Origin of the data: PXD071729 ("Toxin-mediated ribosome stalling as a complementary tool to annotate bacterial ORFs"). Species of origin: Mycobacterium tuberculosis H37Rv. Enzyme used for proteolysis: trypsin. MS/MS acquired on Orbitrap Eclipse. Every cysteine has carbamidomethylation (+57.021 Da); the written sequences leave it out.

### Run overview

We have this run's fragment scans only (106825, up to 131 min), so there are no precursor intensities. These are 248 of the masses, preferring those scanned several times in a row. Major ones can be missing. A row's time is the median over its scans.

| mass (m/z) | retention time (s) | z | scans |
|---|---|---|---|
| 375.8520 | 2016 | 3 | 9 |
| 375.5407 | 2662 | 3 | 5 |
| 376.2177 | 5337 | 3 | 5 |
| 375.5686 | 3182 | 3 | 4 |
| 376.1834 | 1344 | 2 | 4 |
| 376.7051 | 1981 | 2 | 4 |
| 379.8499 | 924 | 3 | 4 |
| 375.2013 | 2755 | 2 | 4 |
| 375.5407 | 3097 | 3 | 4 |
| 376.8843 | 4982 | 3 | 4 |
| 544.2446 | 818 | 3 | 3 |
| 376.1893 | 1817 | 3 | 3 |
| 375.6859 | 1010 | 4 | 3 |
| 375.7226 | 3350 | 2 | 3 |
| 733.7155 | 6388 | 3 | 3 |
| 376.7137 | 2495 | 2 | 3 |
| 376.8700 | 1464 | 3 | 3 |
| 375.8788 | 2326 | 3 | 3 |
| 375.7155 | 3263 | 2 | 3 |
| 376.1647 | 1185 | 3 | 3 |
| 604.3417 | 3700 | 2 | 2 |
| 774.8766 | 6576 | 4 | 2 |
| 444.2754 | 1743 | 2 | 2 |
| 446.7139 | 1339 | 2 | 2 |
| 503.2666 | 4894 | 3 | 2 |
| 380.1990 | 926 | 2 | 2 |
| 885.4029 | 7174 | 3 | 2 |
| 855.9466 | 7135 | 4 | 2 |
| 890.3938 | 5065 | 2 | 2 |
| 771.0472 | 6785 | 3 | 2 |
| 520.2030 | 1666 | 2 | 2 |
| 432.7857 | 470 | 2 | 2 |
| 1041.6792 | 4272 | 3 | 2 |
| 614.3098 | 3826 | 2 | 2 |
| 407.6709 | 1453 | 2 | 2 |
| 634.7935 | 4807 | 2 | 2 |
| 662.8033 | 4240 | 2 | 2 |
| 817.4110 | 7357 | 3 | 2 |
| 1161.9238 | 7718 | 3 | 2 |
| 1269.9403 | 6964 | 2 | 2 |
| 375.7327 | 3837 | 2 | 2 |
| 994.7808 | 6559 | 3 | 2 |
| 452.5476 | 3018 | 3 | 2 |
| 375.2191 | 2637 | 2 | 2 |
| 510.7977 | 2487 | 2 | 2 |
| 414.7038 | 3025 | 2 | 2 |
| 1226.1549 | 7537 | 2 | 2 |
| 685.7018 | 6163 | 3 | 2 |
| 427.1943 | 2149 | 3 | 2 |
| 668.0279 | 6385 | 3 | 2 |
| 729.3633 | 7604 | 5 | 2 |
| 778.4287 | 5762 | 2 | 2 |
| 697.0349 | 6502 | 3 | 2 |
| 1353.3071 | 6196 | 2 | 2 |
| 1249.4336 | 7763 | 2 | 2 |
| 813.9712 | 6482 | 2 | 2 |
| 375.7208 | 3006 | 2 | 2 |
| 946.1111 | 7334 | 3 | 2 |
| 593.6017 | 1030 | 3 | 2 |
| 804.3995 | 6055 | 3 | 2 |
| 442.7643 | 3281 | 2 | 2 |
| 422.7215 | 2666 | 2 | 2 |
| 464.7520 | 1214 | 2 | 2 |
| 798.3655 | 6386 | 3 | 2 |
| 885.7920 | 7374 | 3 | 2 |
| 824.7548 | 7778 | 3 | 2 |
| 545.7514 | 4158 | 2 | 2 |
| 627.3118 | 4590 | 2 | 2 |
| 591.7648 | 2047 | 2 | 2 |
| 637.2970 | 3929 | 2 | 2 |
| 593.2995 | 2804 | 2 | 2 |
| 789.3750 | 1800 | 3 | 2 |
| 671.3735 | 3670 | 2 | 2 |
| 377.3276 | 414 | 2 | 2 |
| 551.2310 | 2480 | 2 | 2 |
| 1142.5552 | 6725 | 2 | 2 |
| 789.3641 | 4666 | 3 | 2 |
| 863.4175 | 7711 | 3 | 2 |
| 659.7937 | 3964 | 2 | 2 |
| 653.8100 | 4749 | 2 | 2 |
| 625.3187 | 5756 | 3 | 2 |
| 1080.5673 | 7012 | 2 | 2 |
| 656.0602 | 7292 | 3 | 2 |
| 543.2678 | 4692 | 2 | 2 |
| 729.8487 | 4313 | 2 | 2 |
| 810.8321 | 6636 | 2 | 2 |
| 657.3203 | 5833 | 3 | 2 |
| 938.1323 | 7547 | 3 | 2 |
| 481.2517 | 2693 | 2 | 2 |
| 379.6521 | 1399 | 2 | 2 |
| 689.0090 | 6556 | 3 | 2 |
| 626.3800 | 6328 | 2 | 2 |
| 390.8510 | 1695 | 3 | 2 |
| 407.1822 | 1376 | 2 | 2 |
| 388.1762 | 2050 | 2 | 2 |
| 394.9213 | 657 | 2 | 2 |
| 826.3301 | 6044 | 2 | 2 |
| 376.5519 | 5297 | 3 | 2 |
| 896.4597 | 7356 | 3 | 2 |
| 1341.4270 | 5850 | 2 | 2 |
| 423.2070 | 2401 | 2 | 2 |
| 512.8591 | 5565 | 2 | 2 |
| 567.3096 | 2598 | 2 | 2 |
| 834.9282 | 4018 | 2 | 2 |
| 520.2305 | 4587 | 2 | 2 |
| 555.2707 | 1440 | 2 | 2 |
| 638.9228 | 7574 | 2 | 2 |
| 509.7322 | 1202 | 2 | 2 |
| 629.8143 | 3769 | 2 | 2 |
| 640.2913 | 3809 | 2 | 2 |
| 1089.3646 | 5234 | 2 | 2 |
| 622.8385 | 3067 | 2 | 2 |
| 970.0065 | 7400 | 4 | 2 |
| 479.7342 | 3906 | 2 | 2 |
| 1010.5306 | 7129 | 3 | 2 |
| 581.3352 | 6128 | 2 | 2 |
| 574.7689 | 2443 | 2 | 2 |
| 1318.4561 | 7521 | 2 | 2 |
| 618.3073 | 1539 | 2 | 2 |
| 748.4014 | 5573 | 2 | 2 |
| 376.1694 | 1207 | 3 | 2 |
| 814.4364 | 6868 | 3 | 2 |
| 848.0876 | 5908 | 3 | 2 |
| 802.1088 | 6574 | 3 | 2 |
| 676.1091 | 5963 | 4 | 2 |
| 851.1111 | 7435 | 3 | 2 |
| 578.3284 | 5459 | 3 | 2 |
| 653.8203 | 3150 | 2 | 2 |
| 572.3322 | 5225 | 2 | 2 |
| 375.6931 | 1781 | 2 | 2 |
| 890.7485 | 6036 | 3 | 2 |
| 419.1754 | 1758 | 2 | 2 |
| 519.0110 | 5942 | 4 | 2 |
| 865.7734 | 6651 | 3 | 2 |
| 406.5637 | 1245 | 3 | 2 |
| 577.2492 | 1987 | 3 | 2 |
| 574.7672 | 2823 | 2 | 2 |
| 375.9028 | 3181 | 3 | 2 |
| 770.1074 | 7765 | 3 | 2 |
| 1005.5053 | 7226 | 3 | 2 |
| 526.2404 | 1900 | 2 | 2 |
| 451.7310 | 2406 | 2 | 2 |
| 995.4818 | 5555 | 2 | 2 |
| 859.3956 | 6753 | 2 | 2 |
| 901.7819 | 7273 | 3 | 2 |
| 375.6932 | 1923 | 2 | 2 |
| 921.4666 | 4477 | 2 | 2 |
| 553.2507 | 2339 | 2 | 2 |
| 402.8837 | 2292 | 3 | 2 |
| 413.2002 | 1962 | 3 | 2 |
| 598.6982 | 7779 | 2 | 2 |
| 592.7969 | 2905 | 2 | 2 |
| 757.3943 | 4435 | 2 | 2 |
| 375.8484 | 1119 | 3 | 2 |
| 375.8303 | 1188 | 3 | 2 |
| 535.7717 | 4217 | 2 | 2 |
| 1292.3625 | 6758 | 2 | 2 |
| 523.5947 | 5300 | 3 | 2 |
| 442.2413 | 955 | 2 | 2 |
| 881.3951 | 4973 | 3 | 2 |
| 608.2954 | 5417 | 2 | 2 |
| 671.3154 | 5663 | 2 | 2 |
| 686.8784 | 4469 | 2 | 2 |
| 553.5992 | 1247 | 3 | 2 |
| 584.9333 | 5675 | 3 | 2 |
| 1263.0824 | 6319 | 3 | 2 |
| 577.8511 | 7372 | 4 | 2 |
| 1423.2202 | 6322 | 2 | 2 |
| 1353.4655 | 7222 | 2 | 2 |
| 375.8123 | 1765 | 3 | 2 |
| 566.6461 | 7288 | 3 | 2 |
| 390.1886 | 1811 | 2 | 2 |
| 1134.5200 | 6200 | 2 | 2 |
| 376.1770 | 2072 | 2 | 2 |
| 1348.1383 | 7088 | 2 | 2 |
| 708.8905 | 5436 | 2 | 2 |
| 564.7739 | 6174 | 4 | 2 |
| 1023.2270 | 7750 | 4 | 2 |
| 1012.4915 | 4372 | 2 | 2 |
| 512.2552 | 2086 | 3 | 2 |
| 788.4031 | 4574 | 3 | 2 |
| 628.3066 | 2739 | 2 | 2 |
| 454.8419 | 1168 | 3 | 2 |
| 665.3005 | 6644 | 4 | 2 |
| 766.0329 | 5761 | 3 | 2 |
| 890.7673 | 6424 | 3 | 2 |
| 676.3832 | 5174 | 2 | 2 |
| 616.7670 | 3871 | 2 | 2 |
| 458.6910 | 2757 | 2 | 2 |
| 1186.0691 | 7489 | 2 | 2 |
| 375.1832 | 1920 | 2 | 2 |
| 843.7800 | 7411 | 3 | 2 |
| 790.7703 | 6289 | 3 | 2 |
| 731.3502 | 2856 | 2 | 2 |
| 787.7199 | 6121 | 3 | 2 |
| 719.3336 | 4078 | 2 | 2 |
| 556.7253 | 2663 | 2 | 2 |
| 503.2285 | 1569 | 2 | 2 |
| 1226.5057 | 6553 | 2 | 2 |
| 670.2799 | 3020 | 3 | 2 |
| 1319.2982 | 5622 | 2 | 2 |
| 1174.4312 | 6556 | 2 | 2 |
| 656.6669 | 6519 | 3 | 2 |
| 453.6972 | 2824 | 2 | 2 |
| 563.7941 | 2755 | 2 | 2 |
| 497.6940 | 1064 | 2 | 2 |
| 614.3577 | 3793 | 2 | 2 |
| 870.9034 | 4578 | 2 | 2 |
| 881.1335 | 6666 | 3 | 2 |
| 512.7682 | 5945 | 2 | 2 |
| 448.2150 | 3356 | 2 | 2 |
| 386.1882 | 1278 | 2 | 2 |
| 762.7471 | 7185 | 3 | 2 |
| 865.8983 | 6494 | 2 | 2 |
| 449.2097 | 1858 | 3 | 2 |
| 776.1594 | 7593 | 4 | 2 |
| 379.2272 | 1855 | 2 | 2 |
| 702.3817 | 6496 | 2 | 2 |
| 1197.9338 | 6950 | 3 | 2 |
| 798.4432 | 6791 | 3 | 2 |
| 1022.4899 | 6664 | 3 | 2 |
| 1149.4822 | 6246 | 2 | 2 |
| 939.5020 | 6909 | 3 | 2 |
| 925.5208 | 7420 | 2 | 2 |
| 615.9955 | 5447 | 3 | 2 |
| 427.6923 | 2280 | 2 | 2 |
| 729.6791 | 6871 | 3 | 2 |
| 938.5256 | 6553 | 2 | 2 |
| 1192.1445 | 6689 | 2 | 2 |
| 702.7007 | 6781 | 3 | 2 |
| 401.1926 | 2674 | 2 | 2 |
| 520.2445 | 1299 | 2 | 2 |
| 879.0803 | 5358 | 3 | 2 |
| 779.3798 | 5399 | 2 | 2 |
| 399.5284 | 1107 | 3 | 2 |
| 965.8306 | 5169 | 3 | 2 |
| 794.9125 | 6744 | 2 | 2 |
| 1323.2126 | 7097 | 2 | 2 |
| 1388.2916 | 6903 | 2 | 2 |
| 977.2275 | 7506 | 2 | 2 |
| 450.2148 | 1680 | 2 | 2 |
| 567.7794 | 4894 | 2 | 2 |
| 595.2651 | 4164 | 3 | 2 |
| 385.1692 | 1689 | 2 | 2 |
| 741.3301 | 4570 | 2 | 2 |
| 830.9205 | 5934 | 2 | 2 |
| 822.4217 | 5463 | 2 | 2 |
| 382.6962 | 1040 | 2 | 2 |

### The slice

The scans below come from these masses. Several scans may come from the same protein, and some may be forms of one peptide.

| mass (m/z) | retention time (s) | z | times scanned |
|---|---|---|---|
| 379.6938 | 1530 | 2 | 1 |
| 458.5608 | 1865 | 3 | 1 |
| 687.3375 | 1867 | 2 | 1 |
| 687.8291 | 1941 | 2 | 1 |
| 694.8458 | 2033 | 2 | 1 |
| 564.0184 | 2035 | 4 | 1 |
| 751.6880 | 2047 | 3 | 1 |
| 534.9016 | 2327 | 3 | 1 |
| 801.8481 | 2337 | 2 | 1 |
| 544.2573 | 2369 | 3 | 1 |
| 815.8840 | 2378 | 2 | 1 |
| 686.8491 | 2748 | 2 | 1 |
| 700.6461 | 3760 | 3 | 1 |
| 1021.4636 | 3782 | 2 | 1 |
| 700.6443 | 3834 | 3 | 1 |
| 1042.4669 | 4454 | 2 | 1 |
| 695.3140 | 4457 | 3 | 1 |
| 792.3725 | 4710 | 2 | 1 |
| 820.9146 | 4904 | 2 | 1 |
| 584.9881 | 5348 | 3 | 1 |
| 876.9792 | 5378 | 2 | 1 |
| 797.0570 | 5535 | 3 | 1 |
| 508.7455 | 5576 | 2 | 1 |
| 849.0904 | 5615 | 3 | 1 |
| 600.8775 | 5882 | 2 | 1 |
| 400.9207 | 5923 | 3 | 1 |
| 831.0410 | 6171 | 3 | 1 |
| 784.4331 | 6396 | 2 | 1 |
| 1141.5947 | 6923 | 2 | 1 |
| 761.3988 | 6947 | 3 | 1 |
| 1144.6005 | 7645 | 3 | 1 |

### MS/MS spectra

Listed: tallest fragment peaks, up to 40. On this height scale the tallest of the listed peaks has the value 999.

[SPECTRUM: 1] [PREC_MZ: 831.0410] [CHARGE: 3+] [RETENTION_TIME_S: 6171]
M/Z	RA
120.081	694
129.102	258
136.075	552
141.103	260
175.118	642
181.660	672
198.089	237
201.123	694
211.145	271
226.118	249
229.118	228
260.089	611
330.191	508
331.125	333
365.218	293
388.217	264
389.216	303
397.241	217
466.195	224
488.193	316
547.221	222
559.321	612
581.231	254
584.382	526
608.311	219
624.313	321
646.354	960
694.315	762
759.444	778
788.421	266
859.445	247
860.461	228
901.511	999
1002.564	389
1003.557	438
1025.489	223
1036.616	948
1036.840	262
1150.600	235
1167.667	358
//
Match: SDGAYADASNQDM(+15.99)FTAALSGLVDR
Assignment confidence: 90%
From: Probable acetyl-CoA acyltransferase FadA2 (3-ketoacyl-CoA thiolase) (Beta-ketothiolase) (fadA2, O86361)
Labelled peaks: 120.081 imm. F; 136.075 imm. Y; 175.118 y1; 201.123 int(LS); 260.089 b3; 331.125 b4; 389.216 y3; 547.221 b6-H2O; 559.321 y5; 646.354 y6; 759.444 y7; 901.511 y9; 1002.564 y10

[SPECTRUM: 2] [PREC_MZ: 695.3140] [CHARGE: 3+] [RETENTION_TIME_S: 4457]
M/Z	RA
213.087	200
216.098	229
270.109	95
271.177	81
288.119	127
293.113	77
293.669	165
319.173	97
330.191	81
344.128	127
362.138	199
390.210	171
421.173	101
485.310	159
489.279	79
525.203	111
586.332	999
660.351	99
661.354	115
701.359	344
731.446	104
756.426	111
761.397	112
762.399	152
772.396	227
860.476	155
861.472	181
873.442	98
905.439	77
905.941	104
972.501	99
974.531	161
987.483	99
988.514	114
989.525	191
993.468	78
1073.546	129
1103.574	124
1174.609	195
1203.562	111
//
Match: (+42.01)-TSMYEQVDTNTADPVAGSR
Assignment confidence: 99%
From: Conserved protein (Rv3075c, I6YF40)
Labelled peaks: 213.087 b2-H2O; 216.098 int(TN); 270.109 int(TAD-H2O); 288.119 int(TAD); 293.113 int(YE); 293.669 y6++; 319.173 y3; 344.128 b3-H2O; 362.138 b3; 390.210 y4; 421.173 int(YEQ); 489.279 y5; 525.203 b4; 586.332 y6; 701.359 y7; 772.396 y8; 873.442 y9; 987.483 y10; 1203.562 y12

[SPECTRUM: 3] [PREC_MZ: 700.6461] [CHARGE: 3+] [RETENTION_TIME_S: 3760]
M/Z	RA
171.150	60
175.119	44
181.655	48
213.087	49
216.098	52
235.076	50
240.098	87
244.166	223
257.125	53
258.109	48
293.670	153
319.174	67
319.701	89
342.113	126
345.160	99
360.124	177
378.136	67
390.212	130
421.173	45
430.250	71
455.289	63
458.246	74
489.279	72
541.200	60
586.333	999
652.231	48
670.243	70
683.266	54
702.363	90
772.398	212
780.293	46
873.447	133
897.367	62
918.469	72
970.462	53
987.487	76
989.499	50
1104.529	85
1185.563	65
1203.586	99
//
Relative to scan 2, this peptide measures about 16.00 Da heavier. The peaks in common include that scan's y3, y4, y5, y6, y6++, y8, y9 and y10. Shifted by that mass: scan 2's b3 to 378.136, b4 to 541.200.
Match: (+42.01)-TSM(+15.99)YEQVDTNTADPVAGSR
Assignment confidence: 99%
From: Conserved protein (Rv3075c, I6YF40)
Labelled peaks: 175.119 y1; 213.087 b2-H2O; 216.098 int(TN); 235.076 int(SM(+15.99)); 240.098 int(EQ-H2O); 258.109 int(EQ); 293.670 y6++; 319.174 y3; 360.124 b3-H2O; 378.136 b3; 390.212 y4; 421.173 int(YEQ); 489.279 y5; 541.200 b4; 586.333 y6; 652.231 b5-H2O; 670.243 b5; 772.398 y8; 780.293 b6-H2O; 873.447 y9; 897.367 b7; 970.462 y10-NH3; 987.487 y10; 1185.563 y12-H2O

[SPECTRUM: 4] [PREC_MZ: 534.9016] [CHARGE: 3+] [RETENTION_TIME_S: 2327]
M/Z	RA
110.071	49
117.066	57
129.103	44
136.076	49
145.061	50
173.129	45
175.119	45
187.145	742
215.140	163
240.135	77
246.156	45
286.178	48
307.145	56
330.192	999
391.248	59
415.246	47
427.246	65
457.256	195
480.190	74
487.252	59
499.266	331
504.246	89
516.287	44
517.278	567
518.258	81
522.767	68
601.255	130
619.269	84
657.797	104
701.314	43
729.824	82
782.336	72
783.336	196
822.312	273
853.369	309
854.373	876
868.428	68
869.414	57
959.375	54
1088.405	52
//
Match: GSGSIIEHPCEECK
Assignment confidence: 99%
From: Chaperone protein DnaJ 1 (dnaJ1, P9WNV9)
Labelled peaks: 110.071 imm. H; 117.066 a2; 129.103 y1-H2O; 145.061 b2; 307.145 y2; 480.190 y7++; 601.255 y9++; 657.797 y10++; 701.314 y11++; 729.824 y12++; 822.312 y6; 959.375 y7
Probable second peptide in the scan: TIAYDEEAR (2+), giving 175.119 y1; 215.140 b2; 246.156 y2; 286.178 b3; 504.246 y4; 619.269 y5; 782.336 y6; 853.369 y7

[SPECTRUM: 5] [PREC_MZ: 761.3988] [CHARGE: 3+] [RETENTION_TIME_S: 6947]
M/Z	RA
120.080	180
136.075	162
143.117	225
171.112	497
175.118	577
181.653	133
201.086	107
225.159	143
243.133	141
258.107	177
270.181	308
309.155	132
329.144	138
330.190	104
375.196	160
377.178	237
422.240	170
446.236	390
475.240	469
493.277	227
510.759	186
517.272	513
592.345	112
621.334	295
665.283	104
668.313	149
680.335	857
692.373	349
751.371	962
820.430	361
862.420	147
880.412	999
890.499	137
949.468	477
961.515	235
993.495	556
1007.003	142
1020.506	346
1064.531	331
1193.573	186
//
Match: VAVPPNLAGAAQEALEAYAAAER
Assignment confidence: 99%
From: Chaperone protein DnaJ 1 (dnaJ1, P9WNV9)
Labelled peaks: 136.075 imm. Y; 143.117 a2; 171.112 b2; 175.118 y1; 201.086 int(EA); 243.133 int(LE); 258.107 int(QE); 270.181 b3; 309.155 int(PPN); 329.144 int(AQE); 375.196 y3; 377.178 int(AYAA); 422.240 int(PPNL); 446.236 y4; 493.277 int(PPNLA); 517.272 y5; 680.335 y6; 751.371 y7; 880.412 y8; 890.499 b10; 949.468 y19-H2O++; 993.495 y9; 1007.003 y20++; 1064.531 y10; 1193.573 y11

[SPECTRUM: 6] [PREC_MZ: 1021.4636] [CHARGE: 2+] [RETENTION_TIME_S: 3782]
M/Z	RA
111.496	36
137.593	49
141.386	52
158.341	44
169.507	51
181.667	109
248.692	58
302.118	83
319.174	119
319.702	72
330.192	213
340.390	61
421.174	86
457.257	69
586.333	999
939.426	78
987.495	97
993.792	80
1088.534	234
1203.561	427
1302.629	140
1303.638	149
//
Relative to scan 2, this peptide measures about 42.01 Da lighter. Recurring here: that scan's y3, y6, y10 and y12.
Match: TSMYEQVDTNTADPVAGSR
Assignment confidence: 90%
From: Conserved protein (Rv3075c, I6YF40)
Labelled peaks: 302.118 b3-H2O; 319.174 y3; 421.174 int(YEQ); 586.333 y6; 987.495 y10; 1088.534 y11; 1203.561 y12; 1302.629 y13; 1303.638 y13 isotope

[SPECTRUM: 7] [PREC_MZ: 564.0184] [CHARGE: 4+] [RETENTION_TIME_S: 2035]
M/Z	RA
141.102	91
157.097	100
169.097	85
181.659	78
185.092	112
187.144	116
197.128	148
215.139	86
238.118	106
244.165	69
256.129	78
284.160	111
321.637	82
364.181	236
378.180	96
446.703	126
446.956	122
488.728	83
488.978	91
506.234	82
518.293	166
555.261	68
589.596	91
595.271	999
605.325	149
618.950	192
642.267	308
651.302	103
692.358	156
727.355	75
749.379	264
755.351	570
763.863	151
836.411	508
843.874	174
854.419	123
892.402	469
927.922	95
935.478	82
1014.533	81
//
Match: LTSPAPCTNCHGSGARPGTSPK
Assignment confidence: 90%
From: Chaperone protein DnaJ 1 (dnaJ1, P9WNV9)
Labelled peaks: 141.102 int(PA-CO); 157.097 y3-H2O++; 169.097 int(PA); 185.092 int(SP); 187.144 a2; 197.128 b2-H2O; 215.139 b2; 238.118 int(SPA-H2O); 244.165 y2; 256.129 int(SPA); 284.160 b3-H2O; 488.728 y19++++; 488.978 y19++++ isotope; 595.271 y17+++; 618.950 y18+++; 651.302 y19+++; 727.355 b7; 755.351 y15-NH3++; 763.863 y15++; 843.874 y16++; 892.402 y17++; 927.922 y18++; 1014.533 y11
Probable second peptide in the scan: TM(+15.99)GHAGAIVSGSSGTAAAK (3+), giving 518.293 y6; 605.325 y7; 642.267 b7; 692.358 y8; 749.379 y9; 836.411 y10; 854.419 b9; 935.478 y11

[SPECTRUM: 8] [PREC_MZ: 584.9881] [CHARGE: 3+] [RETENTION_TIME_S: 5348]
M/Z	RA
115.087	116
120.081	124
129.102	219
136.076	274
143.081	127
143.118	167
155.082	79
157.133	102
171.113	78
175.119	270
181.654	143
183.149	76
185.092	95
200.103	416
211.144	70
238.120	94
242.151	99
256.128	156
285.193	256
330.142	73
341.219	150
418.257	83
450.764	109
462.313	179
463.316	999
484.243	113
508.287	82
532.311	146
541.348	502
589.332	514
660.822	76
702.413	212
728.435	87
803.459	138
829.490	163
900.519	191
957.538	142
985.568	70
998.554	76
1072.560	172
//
Match: AAGLPSAIDGPTIGSNALK
Assignment confidence: 99%
From: Conserved protein (Rv3075c, I6YF40)
Labelled peaks: 115.087 a2; 129.102 y1-H2O; 143.081 b2; 200.103 b3; 238.120 int(PSA-H2O); 242.151 int(AGL); 256.128 int(PSA); 330.142 int(GSNA); 450.764 y9++; 484.243 int(PSAID); 532.311 y5; 589.332 y6; 702.413 y7; 803.459 y8; 900.519 y9; 957.538 y10; 1072.560 y11

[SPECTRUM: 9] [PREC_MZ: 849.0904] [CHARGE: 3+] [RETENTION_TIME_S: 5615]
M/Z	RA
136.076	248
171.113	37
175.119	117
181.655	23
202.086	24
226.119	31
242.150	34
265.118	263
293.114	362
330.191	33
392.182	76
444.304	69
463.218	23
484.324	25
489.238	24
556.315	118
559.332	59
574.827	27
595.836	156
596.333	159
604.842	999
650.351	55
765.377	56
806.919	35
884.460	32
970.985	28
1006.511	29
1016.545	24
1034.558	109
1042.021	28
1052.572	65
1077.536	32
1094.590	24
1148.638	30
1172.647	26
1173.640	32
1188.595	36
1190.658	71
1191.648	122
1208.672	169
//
Match: YEVAAAGGVDTTSDPPIGLGDDLRR
Assignment confidence: 90%
From: Probable acetyl-CoA acyltransferase FadA2 (3-ketoacyl-CoA thiolase) (Beta-ketothiolase) (fadA2, O86361)
Labelled peaks: 136.076 imm. Y; 171.113 int(VA); 175.119 y1; 242.150 int(VAA); 265.118 a2; 293.114 b2; 392.182 b3; 444.304 y3; 463.218 b4; 556.315 y10++; 559.332 y4; 595.836 y11-H2O++; 596.333 y11-NH3++; 604.842 y11++; 806.919 y15++; 884.460 y8-NH3; 970.985 y19++; 1006.511 y20++; 1042.021 y21++; 1077.536 y22++; 1094.590 y10-NH3; 1190.658 y11-H2O; 1191.648 y11-NH3; 1208.672 y11

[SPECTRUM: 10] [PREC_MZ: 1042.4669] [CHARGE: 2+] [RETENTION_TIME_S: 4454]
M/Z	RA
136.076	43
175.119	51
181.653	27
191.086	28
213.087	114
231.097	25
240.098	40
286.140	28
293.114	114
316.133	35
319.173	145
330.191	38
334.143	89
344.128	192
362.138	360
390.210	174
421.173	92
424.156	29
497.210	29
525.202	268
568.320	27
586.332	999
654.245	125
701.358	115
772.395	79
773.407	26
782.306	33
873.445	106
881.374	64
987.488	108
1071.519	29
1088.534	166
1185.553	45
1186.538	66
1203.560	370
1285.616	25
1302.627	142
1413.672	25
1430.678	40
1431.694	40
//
The same neutral mass as scan 2, in a different charge state and at about the same time. Shared peaks include scan 2's y3, y4, y6, y7, y8, y9, y10 and y12.
Match: (+42.01)-TSMYEQVDTNTADPVAGSR
Assignment confidence: 99%
From: Conserved protein (Rv3075c, I6YF40)
Labelled peaks: 136.076 imm. Y; 175.119 y1; 213.087 b2-H2O; 231.097 b2; 293.114 int(YE); 319.173 y3; 334.143 a3; 344.128 b3-H2O; 362.138 b3; 390.210 y4; 421.173 int(YEQ); 424.156 int(MYE); 497.210 a4; 525.202 b4; 568.320 y6-H2O; 586.332 y6; 654.245 b5; 701.358 y7; 772.395 y8; 782.306 b6; 873.445 y9; 881.374 b7; 987.488 y10; 1088.534 y11; 1185.553 y12-H2O; 1186.538 y12-NH3; 1203.560 y12; 1302.627 y13; 1413.672 y14-NH3; 1430.678 y14

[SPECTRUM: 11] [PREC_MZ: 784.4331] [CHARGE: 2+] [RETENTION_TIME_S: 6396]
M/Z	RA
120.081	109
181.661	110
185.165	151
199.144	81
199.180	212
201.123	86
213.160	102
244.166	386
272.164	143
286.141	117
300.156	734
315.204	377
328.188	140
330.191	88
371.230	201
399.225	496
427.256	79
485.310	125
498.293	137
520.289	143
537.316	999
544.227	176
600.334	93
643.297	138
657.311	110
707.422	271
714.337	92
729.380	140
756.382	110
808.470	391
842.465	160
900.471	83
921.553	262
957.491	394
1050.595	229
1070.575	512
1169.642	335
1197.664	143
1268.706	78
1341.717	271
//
Match: ADIVVLDIEDAVAPK
Assignment confidence: 99%
From: Conserved protein (Rv3075c, I6YF40)
Labelled peaks: 185.165 int(IV-CO); 199.144 int(VV); 213.160 int(IV); 244.166 y2; 272.164 a3; 286.141 int(DAV); 300.156 b3; 315.204 y3; 328.188 int(DIV); 399.225 b4; 427.256 int(DIVV); 485.310 y5; 498.293 b5; 600.334 y6; 729.380 y7; 842.465 y8; 957.491 y9; 1070.575 y10; 1169.642 y11; 1268.706 y12
Probable second peptide in the scan: LLGSFELTGIPPAPR (2+), giving 371.230 b4; 537.316 y5; 707.422 y7; 808.470 y8; 921.553 y9; 1050.595 y10; 1197.664 y11; 1341.717 y13

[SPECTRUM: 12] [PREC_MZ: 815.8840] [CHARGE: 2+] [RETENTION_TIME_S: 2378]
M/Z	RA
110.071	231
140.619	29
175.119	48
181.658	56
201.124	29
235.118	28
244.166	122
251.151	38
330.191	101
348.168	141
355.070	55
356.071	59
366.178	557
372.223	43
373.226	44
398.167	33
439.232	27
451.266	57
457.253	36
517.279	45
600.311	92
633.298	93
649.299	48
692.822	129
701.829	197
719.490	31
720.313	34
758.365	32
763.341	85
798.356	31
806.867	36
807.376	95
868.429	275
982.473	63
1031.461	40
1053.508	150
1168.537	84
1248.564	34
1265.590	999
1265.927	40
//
Match: DLHPDANPGNPAAGER
Assignment confidence: 99%
From: Chaperone protein DnaJ 1 (dnaJ1, P9WNV9)
Labelled peaks: 110.071 imm. H; 175.119 y1; 201.124 a2; 235.118 int(HP); 251.151 int(LH); 348.168 b3-H2O; 366.178 b3; 398.167 int(PDAN); 600.311 y6; 633.298 y13++; 649.299 b6; 692.822 y14-H2O++; 701.829 y14++; 720.313 b15-NH3++; 758.365 y15++; 763.341 b7; 807.376 parent-NH3++; 868.429 y9; 982.473 y10; 1031.461 b10; 1053.508 y11; 1168.537 y12; 1248.564 y13-NH3; 1265.590 y13

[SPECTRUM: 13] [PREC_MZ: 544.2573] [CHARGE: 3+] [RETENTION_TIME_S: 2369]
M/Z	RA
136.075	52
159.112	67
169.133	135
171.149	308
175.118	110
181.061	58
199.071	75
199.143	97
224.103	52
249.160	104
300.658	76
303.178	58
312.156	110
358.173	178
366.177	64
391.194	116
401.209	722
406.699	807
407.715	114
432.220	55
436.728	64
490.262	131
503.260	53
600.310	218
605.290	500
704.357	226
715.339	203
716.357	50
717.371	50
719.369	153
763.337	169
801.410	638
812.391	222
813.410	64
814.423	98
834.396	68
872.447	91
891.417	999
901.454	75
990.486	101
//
The same neutral mass as scan 12, at another charge and at about the same time. The peaks in common include that scan's b3, b7, y1 and y6.
Match: DLHPDANPGNPAAGER
Assignment confidence: 90%
From: Chaperone protein DnaJ 1 (dnaJ1, P9WNV9)
Labelled peaks: 175.118 y1; 300.658 y6++; 366.177 b3; 432.220 y4; 503.260 y5; 600.310 y6; 763.337 b7
Probable second peptide in the scan: ESAPVDVTDR (2+), giving 391.194 y3; 490.262 y4; 605.290 y5; 704.357 y6; 801.410 y7; 872.447 y8

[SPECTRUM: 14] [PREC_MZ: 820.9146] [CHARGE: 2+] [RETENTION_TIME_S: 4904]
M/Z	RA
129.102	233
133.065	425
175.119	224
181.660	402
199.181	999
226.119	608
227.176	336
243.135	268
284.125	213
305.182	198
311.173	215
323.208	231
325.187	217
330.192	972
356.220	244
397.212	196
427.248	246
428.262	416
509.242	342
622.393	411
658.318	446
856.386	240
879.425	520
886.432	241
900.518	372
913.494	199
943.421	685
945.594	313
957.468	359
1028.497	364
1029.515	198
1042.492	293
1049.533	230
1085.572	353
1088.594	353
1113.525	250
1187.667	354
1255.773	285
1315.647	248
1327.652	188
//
Match: LIEATAVSAEFGM(+15.99)TGK
Assignment confidence: 99%
From: Conserved protein (Rv3075c, I6YF40)
Labelled peaks: 129.102 y1-H2O; 199.181 a2; 227.176 b2; 305.182 y3; 356.220 b3; 427.248 b4; 509.242 y5; 856.386 y8; 879.425 y9-CH4SO; 943.421 y9; 1042.492 y10; 1049.533 y11-CH4SO; 1113.525 y11
Probable second peptide in the scan: GAALGELAADDEVPVGR (2+), giving 175.119 y1; 428.262 y4; 886.432 y8; 957.468 y9; 1028.497 y10; 1327.652 y13

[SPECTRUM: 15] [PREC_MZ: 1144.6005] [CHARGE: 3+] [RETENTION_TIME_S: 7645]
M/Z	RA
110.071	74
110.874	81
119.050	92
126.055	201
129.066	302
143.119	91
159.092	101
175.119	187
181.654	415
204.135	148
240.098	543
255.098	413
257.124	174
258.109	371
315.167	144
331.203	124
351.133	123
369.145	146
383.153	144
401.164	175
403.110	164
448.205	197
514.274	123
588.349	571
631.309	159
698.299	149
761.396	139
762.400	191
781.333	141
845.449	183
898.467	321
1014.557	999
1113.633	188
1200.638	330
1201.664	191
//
Match: DGDDLTVTVPVSFTELALGSTLSVPTLDGTVGVR
Assignment confidence: 60%
Alternatives: other (40%)
From: Chaperone protein DnaJ 1 (dnaJ1, P9WNV9), if the peptide is right
Labelled peaks: 175.119 y1; 315.167 int(GTVG); 331.203 y3; 401.164 int(GDDL); 403.110 b4; 588.349 y6; 698.299 b7-H2O; 1014.557 y10; 1113.633 y11; 1200.638 y12; 1201.664 y24-NH3++

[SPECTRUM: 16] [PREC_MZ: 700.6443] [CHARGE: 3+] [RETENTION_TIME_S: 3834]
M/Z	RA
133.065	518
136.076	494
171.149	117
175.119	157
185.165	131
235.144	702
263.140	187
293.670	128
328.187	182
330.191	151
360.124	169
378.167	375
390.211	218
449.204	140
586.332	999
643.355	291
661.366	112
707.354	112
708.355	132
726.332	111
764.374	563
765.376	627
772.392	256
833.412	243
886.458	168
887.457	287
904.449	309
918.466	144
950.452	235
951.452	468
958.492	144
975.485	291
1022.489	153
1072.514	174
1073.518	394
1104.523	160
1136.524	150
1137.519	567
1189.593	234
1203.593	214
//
Same precursor as scan 3. Shared peaks include that scan's y1, y4, y6, y6++ and y8.
Match: (+42.01)-TSM(+15.99)YEQVDTNTADPVAGSR
Assignment confidence: 60%
Alternatives: other (40%)
From: Conserved protein (Rv3075c, I6YF40), if the peptide is right
Labelled peaks: 136.076 imm. Y; 175.119 y1; 293.670 y6++; 360.124 b3-H2O; 390.211 y4; 586.332 y6; 772.392 y8
Probable second peptide in the scan: YVDAWGGM(+15.99)IQSR (2+), giving 263.140 b2; 378.167 b3; 449.204 b4; 707.354 y6; 764.374 y7; 950.452 y8; 1136.524 y10

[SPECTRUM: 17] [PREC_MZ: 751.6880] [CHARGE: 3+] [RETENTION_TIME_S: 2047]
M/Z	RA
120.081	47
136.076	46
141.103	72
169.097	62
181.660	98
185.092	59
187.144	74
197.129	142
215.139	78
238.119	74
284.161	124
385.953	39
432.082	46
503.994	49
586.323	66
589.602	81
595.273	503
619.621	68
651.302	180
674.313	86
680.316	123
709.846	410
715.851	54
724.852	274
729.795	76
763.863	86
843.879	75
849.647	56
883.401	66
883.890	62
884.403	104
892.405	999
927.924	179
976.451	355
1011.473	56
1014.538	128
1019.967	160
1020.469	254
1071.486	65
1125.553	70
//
The same neutral mass as scan 7, at another charge and at about the same time. Shared peaks include that scan's b2, y11, y15++, y16++, y17++, y18++ and y19+++.
Match: LTSPAPCTNCHGSGARPGTSPK
Assignment confidence: 90%
From: Chaperone protein DnaJ 1 (dnaJ1, P9WNV9)
Labelled peaks: 141.103 int(PA-CO); 169.097 int(PA); 185.092 int(SP); 187.144 a2; 197.129 b2-H2O; 215.139 b2; 284.161 b3-H2O; 586.323 y6; 651.302 y19+++; 680.316 y20+++; 763.863 y15++; 843.879 y16++; 883.401 y17-H2O++; 883.890 y17-NH3++; 892.405 y17++; 927.924 y18++; 976.451 y19++; 1014.538 y11; 1019.967 y20++; 1020.469 y20++ isotope

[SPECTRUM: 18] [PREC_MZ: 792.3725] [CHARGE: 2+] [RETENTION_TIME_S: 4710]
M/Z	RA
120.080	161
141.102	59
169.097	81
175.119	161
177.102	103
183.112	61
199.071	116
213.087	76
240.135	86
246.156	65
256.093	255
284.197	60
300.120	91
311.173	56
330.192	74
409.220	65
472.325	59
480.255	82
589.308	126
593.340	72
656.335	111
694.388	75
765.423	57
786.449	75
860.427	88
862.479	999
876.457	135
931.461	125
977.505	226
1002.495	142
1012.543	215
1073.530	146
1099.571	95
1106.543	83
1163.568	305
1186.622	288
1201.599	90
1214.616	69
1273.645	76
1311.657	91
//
Match: DTGFGEDPATLAYAR
Assignment confidence: 99%
From: Conserved protein (Rv3075c, I6YF40)
Labelled peaks: 120.080 imm. F; 141.102 int(PA-CO); 169.097 int(PA); 175.119 y1; 199.071 b2-H2O; 213.087 int(DP); 246.156 y2; 256.093 b3-H2O; 409.220 y3; 480.255 y4; 593.340 y5; 694.388 y6; 765.423 y7; 862.479 y8; 977.505 y9; 1106.543 y10; 1163.568 y11
Probable second peptide in the scan: LGLVQAAAGVDGSNVGR (2+), giving 284.197 b3; 589.308 y6; 860.427 y9; 931.461 y10; 1002.495 y11; 1073.530 y12; 1201.599 y13

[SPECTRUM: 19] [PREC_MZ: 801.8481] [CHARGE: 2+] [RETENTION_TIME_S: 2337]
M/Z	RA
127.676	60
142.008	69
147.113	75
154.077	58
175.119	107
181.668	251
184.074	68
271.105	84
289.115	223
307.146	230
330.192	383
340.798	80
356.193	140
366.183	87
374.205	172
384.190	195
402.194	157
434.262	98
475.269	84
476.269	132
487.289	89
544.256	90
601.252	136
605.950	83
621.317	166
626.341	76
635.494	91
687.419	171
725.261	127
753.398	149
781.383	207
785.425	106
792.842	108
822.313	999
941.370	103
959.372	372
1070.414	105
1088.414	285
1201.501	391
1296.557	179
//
The same neutral mass as scan 4, in a different charge state and at about the same time. The peaks in common include scan 4's y2, y6, y7 and y9++.
Match: GSGSIIEHPCEECK
Assignment confidence: 99%
From: Chaperone protein DnaJ 1 (dnaJ1, P9WNV9)
Labelled peaks: 147.113 y1; 184.074 b3-H2O; 271.105 b4-H2O; 289.115 b4; 307.146 y2; 374.205 a5; 384.190 b5-H2O; 402.194 b5; 601.252 y9++; 725.261 y5; 781.383 b8; 792.842 parent-H2O++; 822.313 y6; 941.370 y7-H2O; 959.372 y7; 1070.414 y8-H2O; 1088.414 y8; 1201.501 y9; 1296.557 b12

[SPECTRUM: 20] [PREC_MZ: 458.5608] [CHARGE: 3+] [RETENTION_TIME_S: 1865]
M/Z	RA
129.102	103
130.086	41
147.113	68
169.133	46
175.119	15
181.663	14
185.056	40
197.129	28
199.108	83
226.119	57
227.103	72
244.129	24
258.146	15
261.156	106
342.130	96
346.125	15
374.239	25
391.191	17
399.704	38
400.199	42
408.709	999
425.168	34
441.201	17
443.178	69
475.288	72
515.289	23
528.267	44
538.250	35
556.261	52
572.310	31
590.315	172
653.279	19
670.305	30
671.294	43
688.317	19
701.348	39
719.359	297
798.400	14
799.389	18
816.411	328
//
Match: DDNLRPNSSVEK
Assignment confidence: 90%
From: Probable acetyl-CoA acyltransferase FadA2 (3-ketoacyl-CoA thiolase) (Beta-ketothiolase) (fadA2, O86361)
Labelled peaks: 129.102 y1-H2O; 130.086 y1-NH3; 147.113 y1; 258.146 y2-H2O; 515.289 y9++; 572.310 y10++
Probable second peptide in the scan: VPEDTLNK (2+), giving 197.129 b2; 261.156 y2; 374.239 y3; 441.201 b4; 475.288 y4; 590.315 y5; 719.359 y6; 816.411 y7

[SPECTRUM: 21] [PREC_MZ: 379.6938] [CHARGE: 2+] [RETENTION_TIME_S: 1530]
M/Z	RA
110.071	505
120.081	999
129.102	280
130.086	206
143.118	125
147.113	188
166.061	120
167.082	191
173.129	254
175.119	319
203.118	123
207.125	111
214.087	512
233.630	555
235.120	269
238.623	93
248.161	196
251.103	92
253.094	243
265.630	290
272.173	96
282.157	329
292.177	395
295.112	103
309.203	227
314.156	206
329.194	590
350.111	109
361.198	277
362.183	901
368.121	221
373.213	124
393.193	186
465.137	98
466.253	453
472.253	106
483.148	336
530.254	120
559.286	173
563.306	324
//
Match: NGSDLPR
Assignment confidence: 90%
From: Conserved protein (Rv3075c, I6YF40)
Labelled peaks: 175.119 y1; 272.173 y2; 314.156 y6-NH3++

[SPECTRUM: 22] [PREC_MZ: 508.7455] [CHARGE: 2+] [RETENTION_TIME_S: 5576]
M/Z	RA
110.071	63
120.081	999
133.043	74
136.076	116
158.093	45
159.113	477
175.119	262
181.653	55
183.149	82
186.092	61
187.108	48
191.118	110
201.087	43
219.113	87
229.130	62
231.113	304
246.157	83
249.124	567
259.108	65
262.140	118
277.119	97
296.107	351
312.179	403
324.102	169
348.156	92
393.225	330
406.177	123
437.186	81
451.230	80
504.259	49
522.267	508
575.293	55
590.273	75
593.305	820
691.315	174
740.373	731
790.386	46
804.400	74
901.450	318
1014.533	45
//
Match: EFFAEFAR
Assignment confidence: 99%
From: Conserved protein (Rv3075c, I6YF40)
Labelled peaks: 120.081 imm. F; 158.093 y1-NH3; 175.119 y1; 191.118 int(FA-CO); 201.087 int(AE); 219.113 int(FA); 229.130 y2-NH3; 246.157 y2; 249.124 a2; 259.108 b2-H2O; 277.119 b2; 348.156 int(FAE); 393.225 y3; 406.177 b3-H2O; 504.259 y4-H2O; 522.267 y4; 575.293 y5-H2O; 593.305 y5; 740.373 y6
Probable second peptide in the scan: SVCYLPLTYDHR (3+), giving 187.108 b2; 312.179 y2; 590.273 y4; 691.315 y5; 804.400 y6; 901.450 y7; 1014.533 y8

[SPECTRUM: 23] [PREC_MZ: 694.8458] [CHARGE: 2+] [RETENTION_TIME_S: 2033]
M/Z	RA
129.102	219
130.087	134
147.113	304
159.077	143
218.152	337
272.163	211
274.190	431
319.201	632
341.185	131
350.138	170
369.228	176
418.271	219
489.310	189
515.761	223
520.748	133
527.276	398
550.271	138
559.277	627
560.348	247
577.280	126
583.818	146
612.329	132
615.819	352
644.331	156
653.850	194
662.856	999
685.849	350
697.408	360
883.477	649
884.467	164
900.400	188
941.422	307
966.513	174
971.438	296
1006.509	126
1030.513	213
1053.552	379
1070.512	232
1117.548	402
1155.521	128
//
Match: TGLSM(+15.99)GEHAAVTAK
Assignment confidence: 99%
From: Probable acetyl-CoA acyltransferase FadA2 (3-ketoacyl-CoA thiolase) (Beta-ketothiolase) (fadA2, O86361)
Labelled peaks: 129.102 y1-H2O; 130.087 y1-NH3; 147.113 y1; 159.077 b2; 218.152 y2; 272.163 b3; 319.201 y3; 341.185 b4-H2O; 418.271 y4; 489.310 y5; 515.761 y10++; 527.276 y11-CH4SO++; 550.271 y11-H2O++; 559.277 y11++; 560.348 y6; 577.280 b12-H2O++; 583.818 y12-CH4SO++; 612.329 y13-CH4SO++; 615.819 y12++; 644.331 y13++; 662.856 parent-CH4SO++; 685.849 parent-H2O++; 697.408 y7; 883.477 y9; 900.400 b9; 966.513 y10-CH4SO; 971.438 b10; 1006.509 b11-CH4SO; 1030.513 y10; 1053.552 y11-CH4SO; 1070.512 b11; 1117.548 y11

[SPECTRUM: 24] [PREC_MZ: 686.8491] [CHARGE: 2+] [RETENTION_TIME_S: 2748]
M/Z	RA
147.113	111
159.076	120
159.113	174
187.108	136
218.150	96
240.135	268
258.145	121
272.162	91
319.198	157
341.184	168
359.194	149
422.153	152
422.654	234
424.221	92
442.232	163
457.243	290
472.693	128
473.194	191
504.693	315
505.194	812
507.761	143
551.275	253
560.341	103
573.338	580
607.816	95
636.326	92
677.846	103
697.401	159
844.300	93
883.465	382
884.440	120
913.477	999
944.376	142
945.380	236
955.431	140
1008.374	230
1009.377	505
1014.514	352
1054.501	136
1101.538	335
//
Relative to scan 23, this peptide measures about 15.99 Da lighter. Recurring here: that scan's b2, b3, y1, y2, y3, y6, y7 and y9. Shifted by that mass, divided by the ion's charge: that scan's b10 to 955.431, b11 to 1054.501, y10 to 1014.514, y10++ to 507.761, y11 to 1101.538.
Match: TGLSMGEHAAVTAK
Assignment confidence: 99%
From: Probable acetyl-CoA acyltransferase FadA2 (3-ketoacyl-CoA thiolase) (Beta-ketothiolase) (fadA2, O86361)
Labelled peaks: 147.113 y1; 159.076 b2; 218.150 y2; 240.135 int(GLS-H2O); 258.145 int(GLS); 272.162 b3; 319.198 y3; 341.184 b4-H2O; 359.194 b4; 442.232 y9++; 507.761 y10++; 551.275 y11++; 560.341 y6; 607.816 y12++; 636.326 y13++; 677.846 parent-H2O++; 697.401 y7; 883.465 y9; 955.431 b10; 1014.514 y10; 1054.501 b11; 1101.538 y11

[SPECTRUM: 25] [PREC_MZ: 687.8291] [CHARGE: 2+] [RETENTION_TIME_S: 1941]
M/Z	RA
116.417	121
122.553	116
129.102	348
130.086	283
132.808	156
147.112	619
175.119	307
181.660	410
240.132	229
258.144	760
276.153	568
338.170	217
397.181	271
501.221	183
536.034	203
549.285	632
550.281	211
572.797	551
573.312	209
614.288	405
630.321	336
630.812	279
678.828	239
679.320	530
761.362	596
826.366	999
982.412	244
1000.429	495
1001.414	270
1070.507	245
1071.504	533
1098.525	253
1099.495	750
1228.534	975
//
Match: DDNLRPN(+0.98)SSVEK
Assignment confidence: 99%
From: Probable acetyl-CoA acyltransferase FadA2 (3-ketoacyl-CoA thiolase) (Beta-ketothiolase) (fadA2, O86361)
Labelled peaks: 129.102 y1-H2O; 130.086 y1-NH3; 147.112 y1; 258.144 y2-H2O; 276.153 y2; 549.285 y5; 572.797 y10++; 614.288 b5; 630.321 y11++; 678.828 parent-H2O++; 679.320 parent-NH3++; 761.362 y7; 826.366 b7; 982.412 b9-H2O; 1000.429 b9; 1071.504 a10; 1099.495 b10; 1228.534 b11

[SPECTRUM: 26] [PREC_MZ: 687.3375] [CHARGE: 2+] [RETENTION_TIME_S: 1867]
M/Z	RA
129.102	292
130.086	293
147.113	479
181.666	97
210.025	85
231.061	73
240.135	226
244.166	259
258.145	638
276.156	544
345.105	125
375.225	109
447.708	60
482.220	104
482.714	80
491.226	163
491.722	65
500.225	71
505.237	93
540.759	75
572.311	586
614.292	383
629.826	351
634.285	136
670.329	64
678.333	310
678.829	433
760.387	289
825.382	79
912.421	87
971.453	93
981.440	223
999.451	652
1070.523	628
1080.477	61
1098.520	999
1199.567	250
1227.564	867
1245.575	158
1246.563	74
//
Compared with scan 25, this peptide measures about 0.98 Da lighter. Shared peaks include that scan's b5, y1 and y2. Moved by the same mass: that scan's b7 to 825.382, b9 to 999.451, b10 to 1098.520, b11 to 1227.564, y7 to 760.387.
Match: DDNLRPNSSVEK
Assignment confidence: 99%
From: Probable acetyl-CoA acyltransferase FadA2 (3-ketoacyl-CoA thiolase) (Beta-ketothiolase) (fadA2, O86361)
Labelled peaks: 129.102 y1-H2O; 130.086 y1-NH3; 147.113 y1; 231.061 b2; 258.145 y2-H2O; 276.156 y2; 345.105 b3; 375.225 y3; 447.708 b8-H2O++; 491.226 b9-H2O++; 491.722 b9-NH3++; 500.225 b9++; 540.759 b10-H2O++; 572.311 y10++; 614.292 b5; 629.826 y11++; 678.333 parent-H2O++; 678.829 parent-NH3++; 760.387 y7; 825.382 b7; 912.421 b8; 971.453 a9; 981.440 b9-H2O; 999.451 b9; 1070.523 a10; 1098.520 b10; 1199.567 a11; 1227.564 b11

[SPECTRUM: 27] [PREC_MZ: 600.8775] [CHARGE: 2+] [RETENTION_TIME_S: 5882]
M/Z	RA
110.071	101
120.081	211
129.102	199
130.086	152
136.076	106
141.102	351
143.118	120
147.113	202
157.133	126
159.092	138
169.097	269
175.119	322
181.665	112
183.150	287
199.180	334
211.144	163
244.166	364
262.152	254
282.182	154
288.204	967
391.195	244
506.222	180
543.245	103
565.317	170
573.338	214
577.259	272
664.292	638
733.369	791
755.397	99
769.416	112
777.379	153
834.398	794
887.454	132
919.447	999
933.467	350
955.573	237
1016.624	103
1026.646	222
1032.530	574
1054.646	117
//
Match: LATLRPVFGVK
Assignment confidence: 90%
From: Probable acetyl-CoA acyltransferase FadA2 (3-ketoacyl-CoA thiolase) (Beta-ketothiolase) (fadA2, O86361)
Labelled peaks: 120.081 imm. F; 129.102 y1-H2O; 130.086 y1-NH3; 147.113 y1; 157.133 a2; 955.573 b9; 1016.624 y9; 1026.646 a10; 1054.646 b10
Probable second peptide in the scan: APLWCAVDLR (2+), giving 169.097 b2; 175.119 y1; 282.182 b3; 288.204 y2; 573.338 y5; 733.369 y6; 919.447 y7; 1032.530 y8

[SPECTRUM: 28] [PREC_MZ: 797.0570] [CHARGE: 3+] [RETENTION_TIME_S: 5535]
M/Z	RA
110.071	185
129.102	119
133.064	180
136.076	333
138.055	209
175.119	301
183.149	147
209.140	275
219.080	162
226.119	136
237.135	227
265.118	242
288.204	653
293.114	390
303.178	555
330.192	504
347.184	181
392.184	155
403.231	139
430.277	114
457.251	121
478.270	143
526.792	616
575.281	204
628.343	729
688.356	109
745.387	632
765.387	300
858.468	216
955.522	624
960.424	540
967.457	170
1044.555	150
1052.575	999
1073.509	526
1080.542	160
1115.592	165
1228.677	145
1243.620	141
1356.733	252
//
Relative to scan 9, this peptide measures about 156.10 Da lighter. Shared peaks include scan 9's b2, b3 and y1. Moved by the same mass, divided by the ion's charge: scan 9's y3 to 288.204 (y2 here), y4 to 403.231 (y3 here), y10++ to 478.270 (y9++ here), y11 to 1052.575 (y10 here), y11++ to 526.792 (y10++ here).
Match: YEVAAAGGVDTTSDPPIGLGDDLR
Assignment confidence: 90%
From: Probable acetyl-CoA acyltransferase FadA2 (3-ketoacyl-CoA thiolase) (Beta-ketothiolase) (fadA2, O86361)
Labelled peaks: 136.076 imm. Y; 175.119 y1; 265.118 a2; 288.204 y2; 293.114 b2; 392.184 b3; 403.231 y3; 478.270 y9++; 526.792 y10++; 575.281 y5; 688.356 y6; 745.387 y7; 858.468 y8; 955.522 y9; 1052.575 y10

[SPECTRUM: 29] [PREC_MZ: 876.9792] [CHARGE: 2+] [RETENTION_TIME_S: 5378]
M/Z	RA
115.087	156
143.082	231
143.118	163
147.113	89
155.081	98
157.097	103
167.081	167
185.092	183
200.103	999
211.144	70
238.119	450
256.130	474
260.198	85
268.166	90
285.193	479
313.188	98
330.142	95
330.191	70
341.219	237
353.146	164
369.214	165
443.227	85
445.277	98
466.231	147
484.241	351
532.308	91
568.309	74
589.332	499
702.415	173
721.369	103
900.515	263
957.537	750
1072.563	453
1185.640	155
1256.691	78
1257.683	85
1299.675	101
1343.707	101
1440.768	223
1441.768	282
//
The same neutral mass as scan 8, at another charge. The peaks in common include that scan's b2, b3, y5, y6, y7, y9, y10 and y11.
Match: AAGLPSAIDGPTIGSNALK
Assignment confidence: 99%
From: Conserved protein (Rv3075c, I6YF40)
Labelled peaks: 115.087 a2; 143.082 b2; 147.113 y1; 155.081 int(GP); 157.097 int(PS-CO); 167.081 int(PS-H2O); 185.092 int(PS); 200.103 b3; 211.144 int(LP); 238.119 int(PSA-H2O); 256.130 int(PSA); 260.198 y2; 268.166 int(GLP); 285.193 a4; 313.188 b4; 330.142 int(GSNA); 369.214 int(LPSA); 445.277 y4; 484.241 int(PSAID); 532.308 y5; 568.309 b7; 589.332 y6; 702.415 y7; 900.515 y9; 957.537 y10; 1072.563 y11; 1185.640 y12; 1256.691 y13; 1343.707 y14; 1440.768 y15; 1441.768 y15 isotope

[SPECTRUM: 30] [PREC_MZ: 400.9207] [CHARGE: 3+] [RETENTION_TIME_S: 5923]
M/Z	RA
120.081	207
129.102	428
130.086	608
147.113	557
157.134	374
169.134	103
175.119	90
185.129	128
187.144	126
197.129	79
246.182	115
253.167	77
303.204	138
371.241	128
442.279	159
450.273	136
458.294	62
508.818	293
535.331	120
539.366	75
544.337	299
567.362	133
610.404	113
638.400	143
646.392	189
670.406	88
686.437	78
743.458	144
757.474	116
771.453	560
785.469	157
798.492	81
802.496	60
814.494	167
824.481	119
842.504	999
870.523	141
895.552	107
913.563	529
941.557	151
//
Match: LATLRPVFGVK
Assignment confidence: 99%
From: Probable acetyl-CoA acyltransferase FadA2 (3-ketoacyl-CoA thiolase) (Beta-ketothiolase) (fadA2, O86361)
Labelled peaks: 120.081 imm. F; 129.102 y1-H2O; 130.086 y1-NH3; 147.113 y1; 157.134 a2; 169.134 int(PV-CO); 185.129 b2; 197.129 int(PV); 246.182 y2; 303.204 y3; 371.241 int(TLR); 442.279 int(ATLR); 450.273 y4; 458.294 y8++; 508.818 y9++; 535.331 y10-H2O++; 544.337 y10++; 646.392 y6; 785.469 y7-NH3; 802.496 y7

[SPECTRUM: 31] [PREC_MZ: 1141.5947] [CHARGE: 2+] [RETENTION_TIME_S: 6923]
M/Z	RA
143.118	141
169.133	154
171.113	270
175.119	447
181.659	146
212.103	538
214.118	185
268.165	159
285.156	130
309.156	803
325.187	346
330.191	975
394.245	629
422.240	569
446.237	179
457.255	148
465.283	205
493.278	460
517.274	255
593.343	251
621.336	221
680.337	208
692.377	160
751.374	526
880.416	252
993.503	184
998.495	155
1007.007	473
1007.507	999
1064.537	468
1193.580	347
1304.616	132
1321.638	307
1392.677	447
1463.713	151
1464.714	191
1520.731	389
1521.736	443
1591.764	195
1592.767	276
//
The same neutral mass as scan 5, at another charge and at about the same time. Recurring here: scan 5's y5, y6, y7, y8, y9, y10, y11 and y20++.
Match: VAVPPNLAGAAQEALEAYAAAER
Assignment confidence: 99%
From: Chaperone protein DnaJ 1 (dnaJ1, P9WNV9)
Labelled peaks: 143.118 a2; 171.113 b2; 175.119 y1; 212.103 int(PN); 214.118 int(AAA); 268.165 int(AVP); 309.156 int(PPN); 325.187 int(PNL); 422.240 int(PPNL); 446.237 y4; 493.278 int(PPNLA); 517.274 y5; 680.337 y6; 751.374 y7; 880.416 y8; 993.503 y9; 998.495 y20-NH3++; 1007.007 y20++; 1007.507 y20++ isotope; 1064.537 y10; 1193.580 y11; 1304.616 y12-NH3; 1321.638 y12; 1392.677 y13; 1463.713 y14; 1464.714 y14 isotope; 1520.731 y15; 1521.736 y15 isotope; 1591.764 y16; 1592.767 y16 isotope

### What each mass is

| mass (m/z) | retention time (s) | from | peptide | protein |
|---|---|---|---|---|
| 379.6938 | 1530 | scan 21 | NGSDLPR | Conserved protein (I6YF40) |
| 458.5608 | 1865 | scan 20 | DDNLRPNSSVEK | fadA2 |
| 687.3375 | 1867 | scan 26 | DDNLRPNSSVEK | fadA2 |
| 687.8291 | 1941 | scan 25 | DDNLRPN(+0.98)SSVEK | fadA2 |
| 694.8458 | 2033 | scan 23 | TGLSM(+15.99)GEHAAVTAK | fadA2 |
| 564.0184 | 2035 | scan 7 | LTSPAPCTNCHGSGARPGTSPK | dnaJ1 |
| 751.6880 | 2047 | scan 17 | LTSPAPCTNCHGSGARPGTSPK | dnaJ1 |
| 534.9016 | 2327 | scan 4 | GSGSIIEHPCEECK | dnaJ1 |
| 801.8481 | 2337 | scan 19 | GSGSIIEHPCEECK | dnaJ1 |
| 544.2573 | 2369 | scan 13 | DLHPDANPGNPAAGER | dnaJ1 |
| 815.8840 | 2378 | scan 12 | DLHPDANPGNPAAGER | dnaJ1 |
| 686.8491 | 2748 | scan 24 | TGLSMGEHAAVTAK | fadA2 |
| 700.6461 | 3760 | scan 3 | (+42.01)-TSM(+15.99)YEQVDTNTADPVAGSR | Conserved protein (I6YF40) |
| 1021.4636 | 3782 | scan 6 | TSMYEQVDTNTADPVAGSR | Conserved protein (I6YF40) |
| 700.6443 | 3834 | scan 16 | (+42.01)-TSM(+15.99)YEQVDTNTADPVAGSR (uncertain) | Conserved protein (I6YF40), if the peptide is right |
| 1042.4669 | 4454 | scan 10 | (+42.01)-TSMYEQVDTNTADPVAGSR | Conserved protein (I6YF40) |
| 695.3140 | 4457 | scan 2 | (+42.01)-TSMYEQVDTNTADPVAGSR | Conserved protein (I6YF40) |
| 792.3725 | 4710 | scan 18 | DTGFGEDPATLAYAR | Conserved protein (I6YF40) |
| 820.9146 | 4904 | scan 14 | LIEATAVSAEFGM(+15.99)TGK | Conserved protein (I6YF40) |
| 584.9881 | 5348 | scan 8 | AAGLPSAIDGPTIGSNALK | Conserved protein (I6YF40) |
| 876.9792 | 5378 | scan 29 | AAGLPSAIDGPTIGSNALK | Conserved protein (I6YF40) |
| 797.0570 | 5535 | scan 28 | YEVAAAGGVDTTSDPPIGLGDDLR | fadA2 |
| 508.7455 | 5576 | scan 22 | EFFAEFAR | Conserved protein (I6YF40) |
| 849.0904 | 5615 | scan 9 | YEVAAAGGVDTTSDPPIGLGDDLRR | fadA2 |
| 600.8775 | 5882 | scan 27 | LATLRPVFGVK | fadA2 |
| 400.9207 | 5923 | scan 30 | LATLRPVFGVK | fadA2 |
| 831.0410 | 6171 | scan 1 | SDGAYADASNQDM(+15.99)FTAALSGLVDR | fadA2 |
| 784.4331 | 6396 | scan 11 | ADIVVLDIEDAVAPK | Conserved protein (I6YF40) |
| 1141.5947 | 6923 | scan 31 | VAVPPNLAGAAQEALEAYAAAER | dnaJ1 |
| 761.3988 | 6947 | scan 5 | VAVPPNLAGAAQEALEAYAAAER | dnaJ1 |
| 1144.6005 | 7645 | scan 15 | DGDDLTVTVPVSFTELALGSTLSVPTLDGTVGVR (uncertain) | dnaJ1, if the peptide is right |

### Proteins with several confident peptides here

- Scans 1, 9, 20, 23, 24, 25, 26, 27, 28 and 30: 6 peptides of Probable acetyl-CoA acyltransferase FadA2 (3-ketoacyl-CoA thiolase) (Beta-ketothiolase) (fadA2, O86361). These scans cover residues 28-51, 118-142, 179-192 and 234-256 of its 440 residues.
- Scans 2, 3, 6, 8, 10, 11, 14, 18, 21, 22 and 29: 7 peptides of Conserved protein (Rv3075c, I6YF40). These scans cover residues 2-20, 48-62, 166-180, 189-223, 250-257 and 264-270 of its 307 residues. Scan 16 may belong here too.
- Scans 4, 5, 7, 12, 13, 17, 19 and 31: 4 peptides of Chaperone protein DnaJ 1 (dnaJ1, P9WNV9). These scans cover residues 36-51, 171-192, 221-234 and 359-381 of its 395 residues. Scan 15 may belong here too.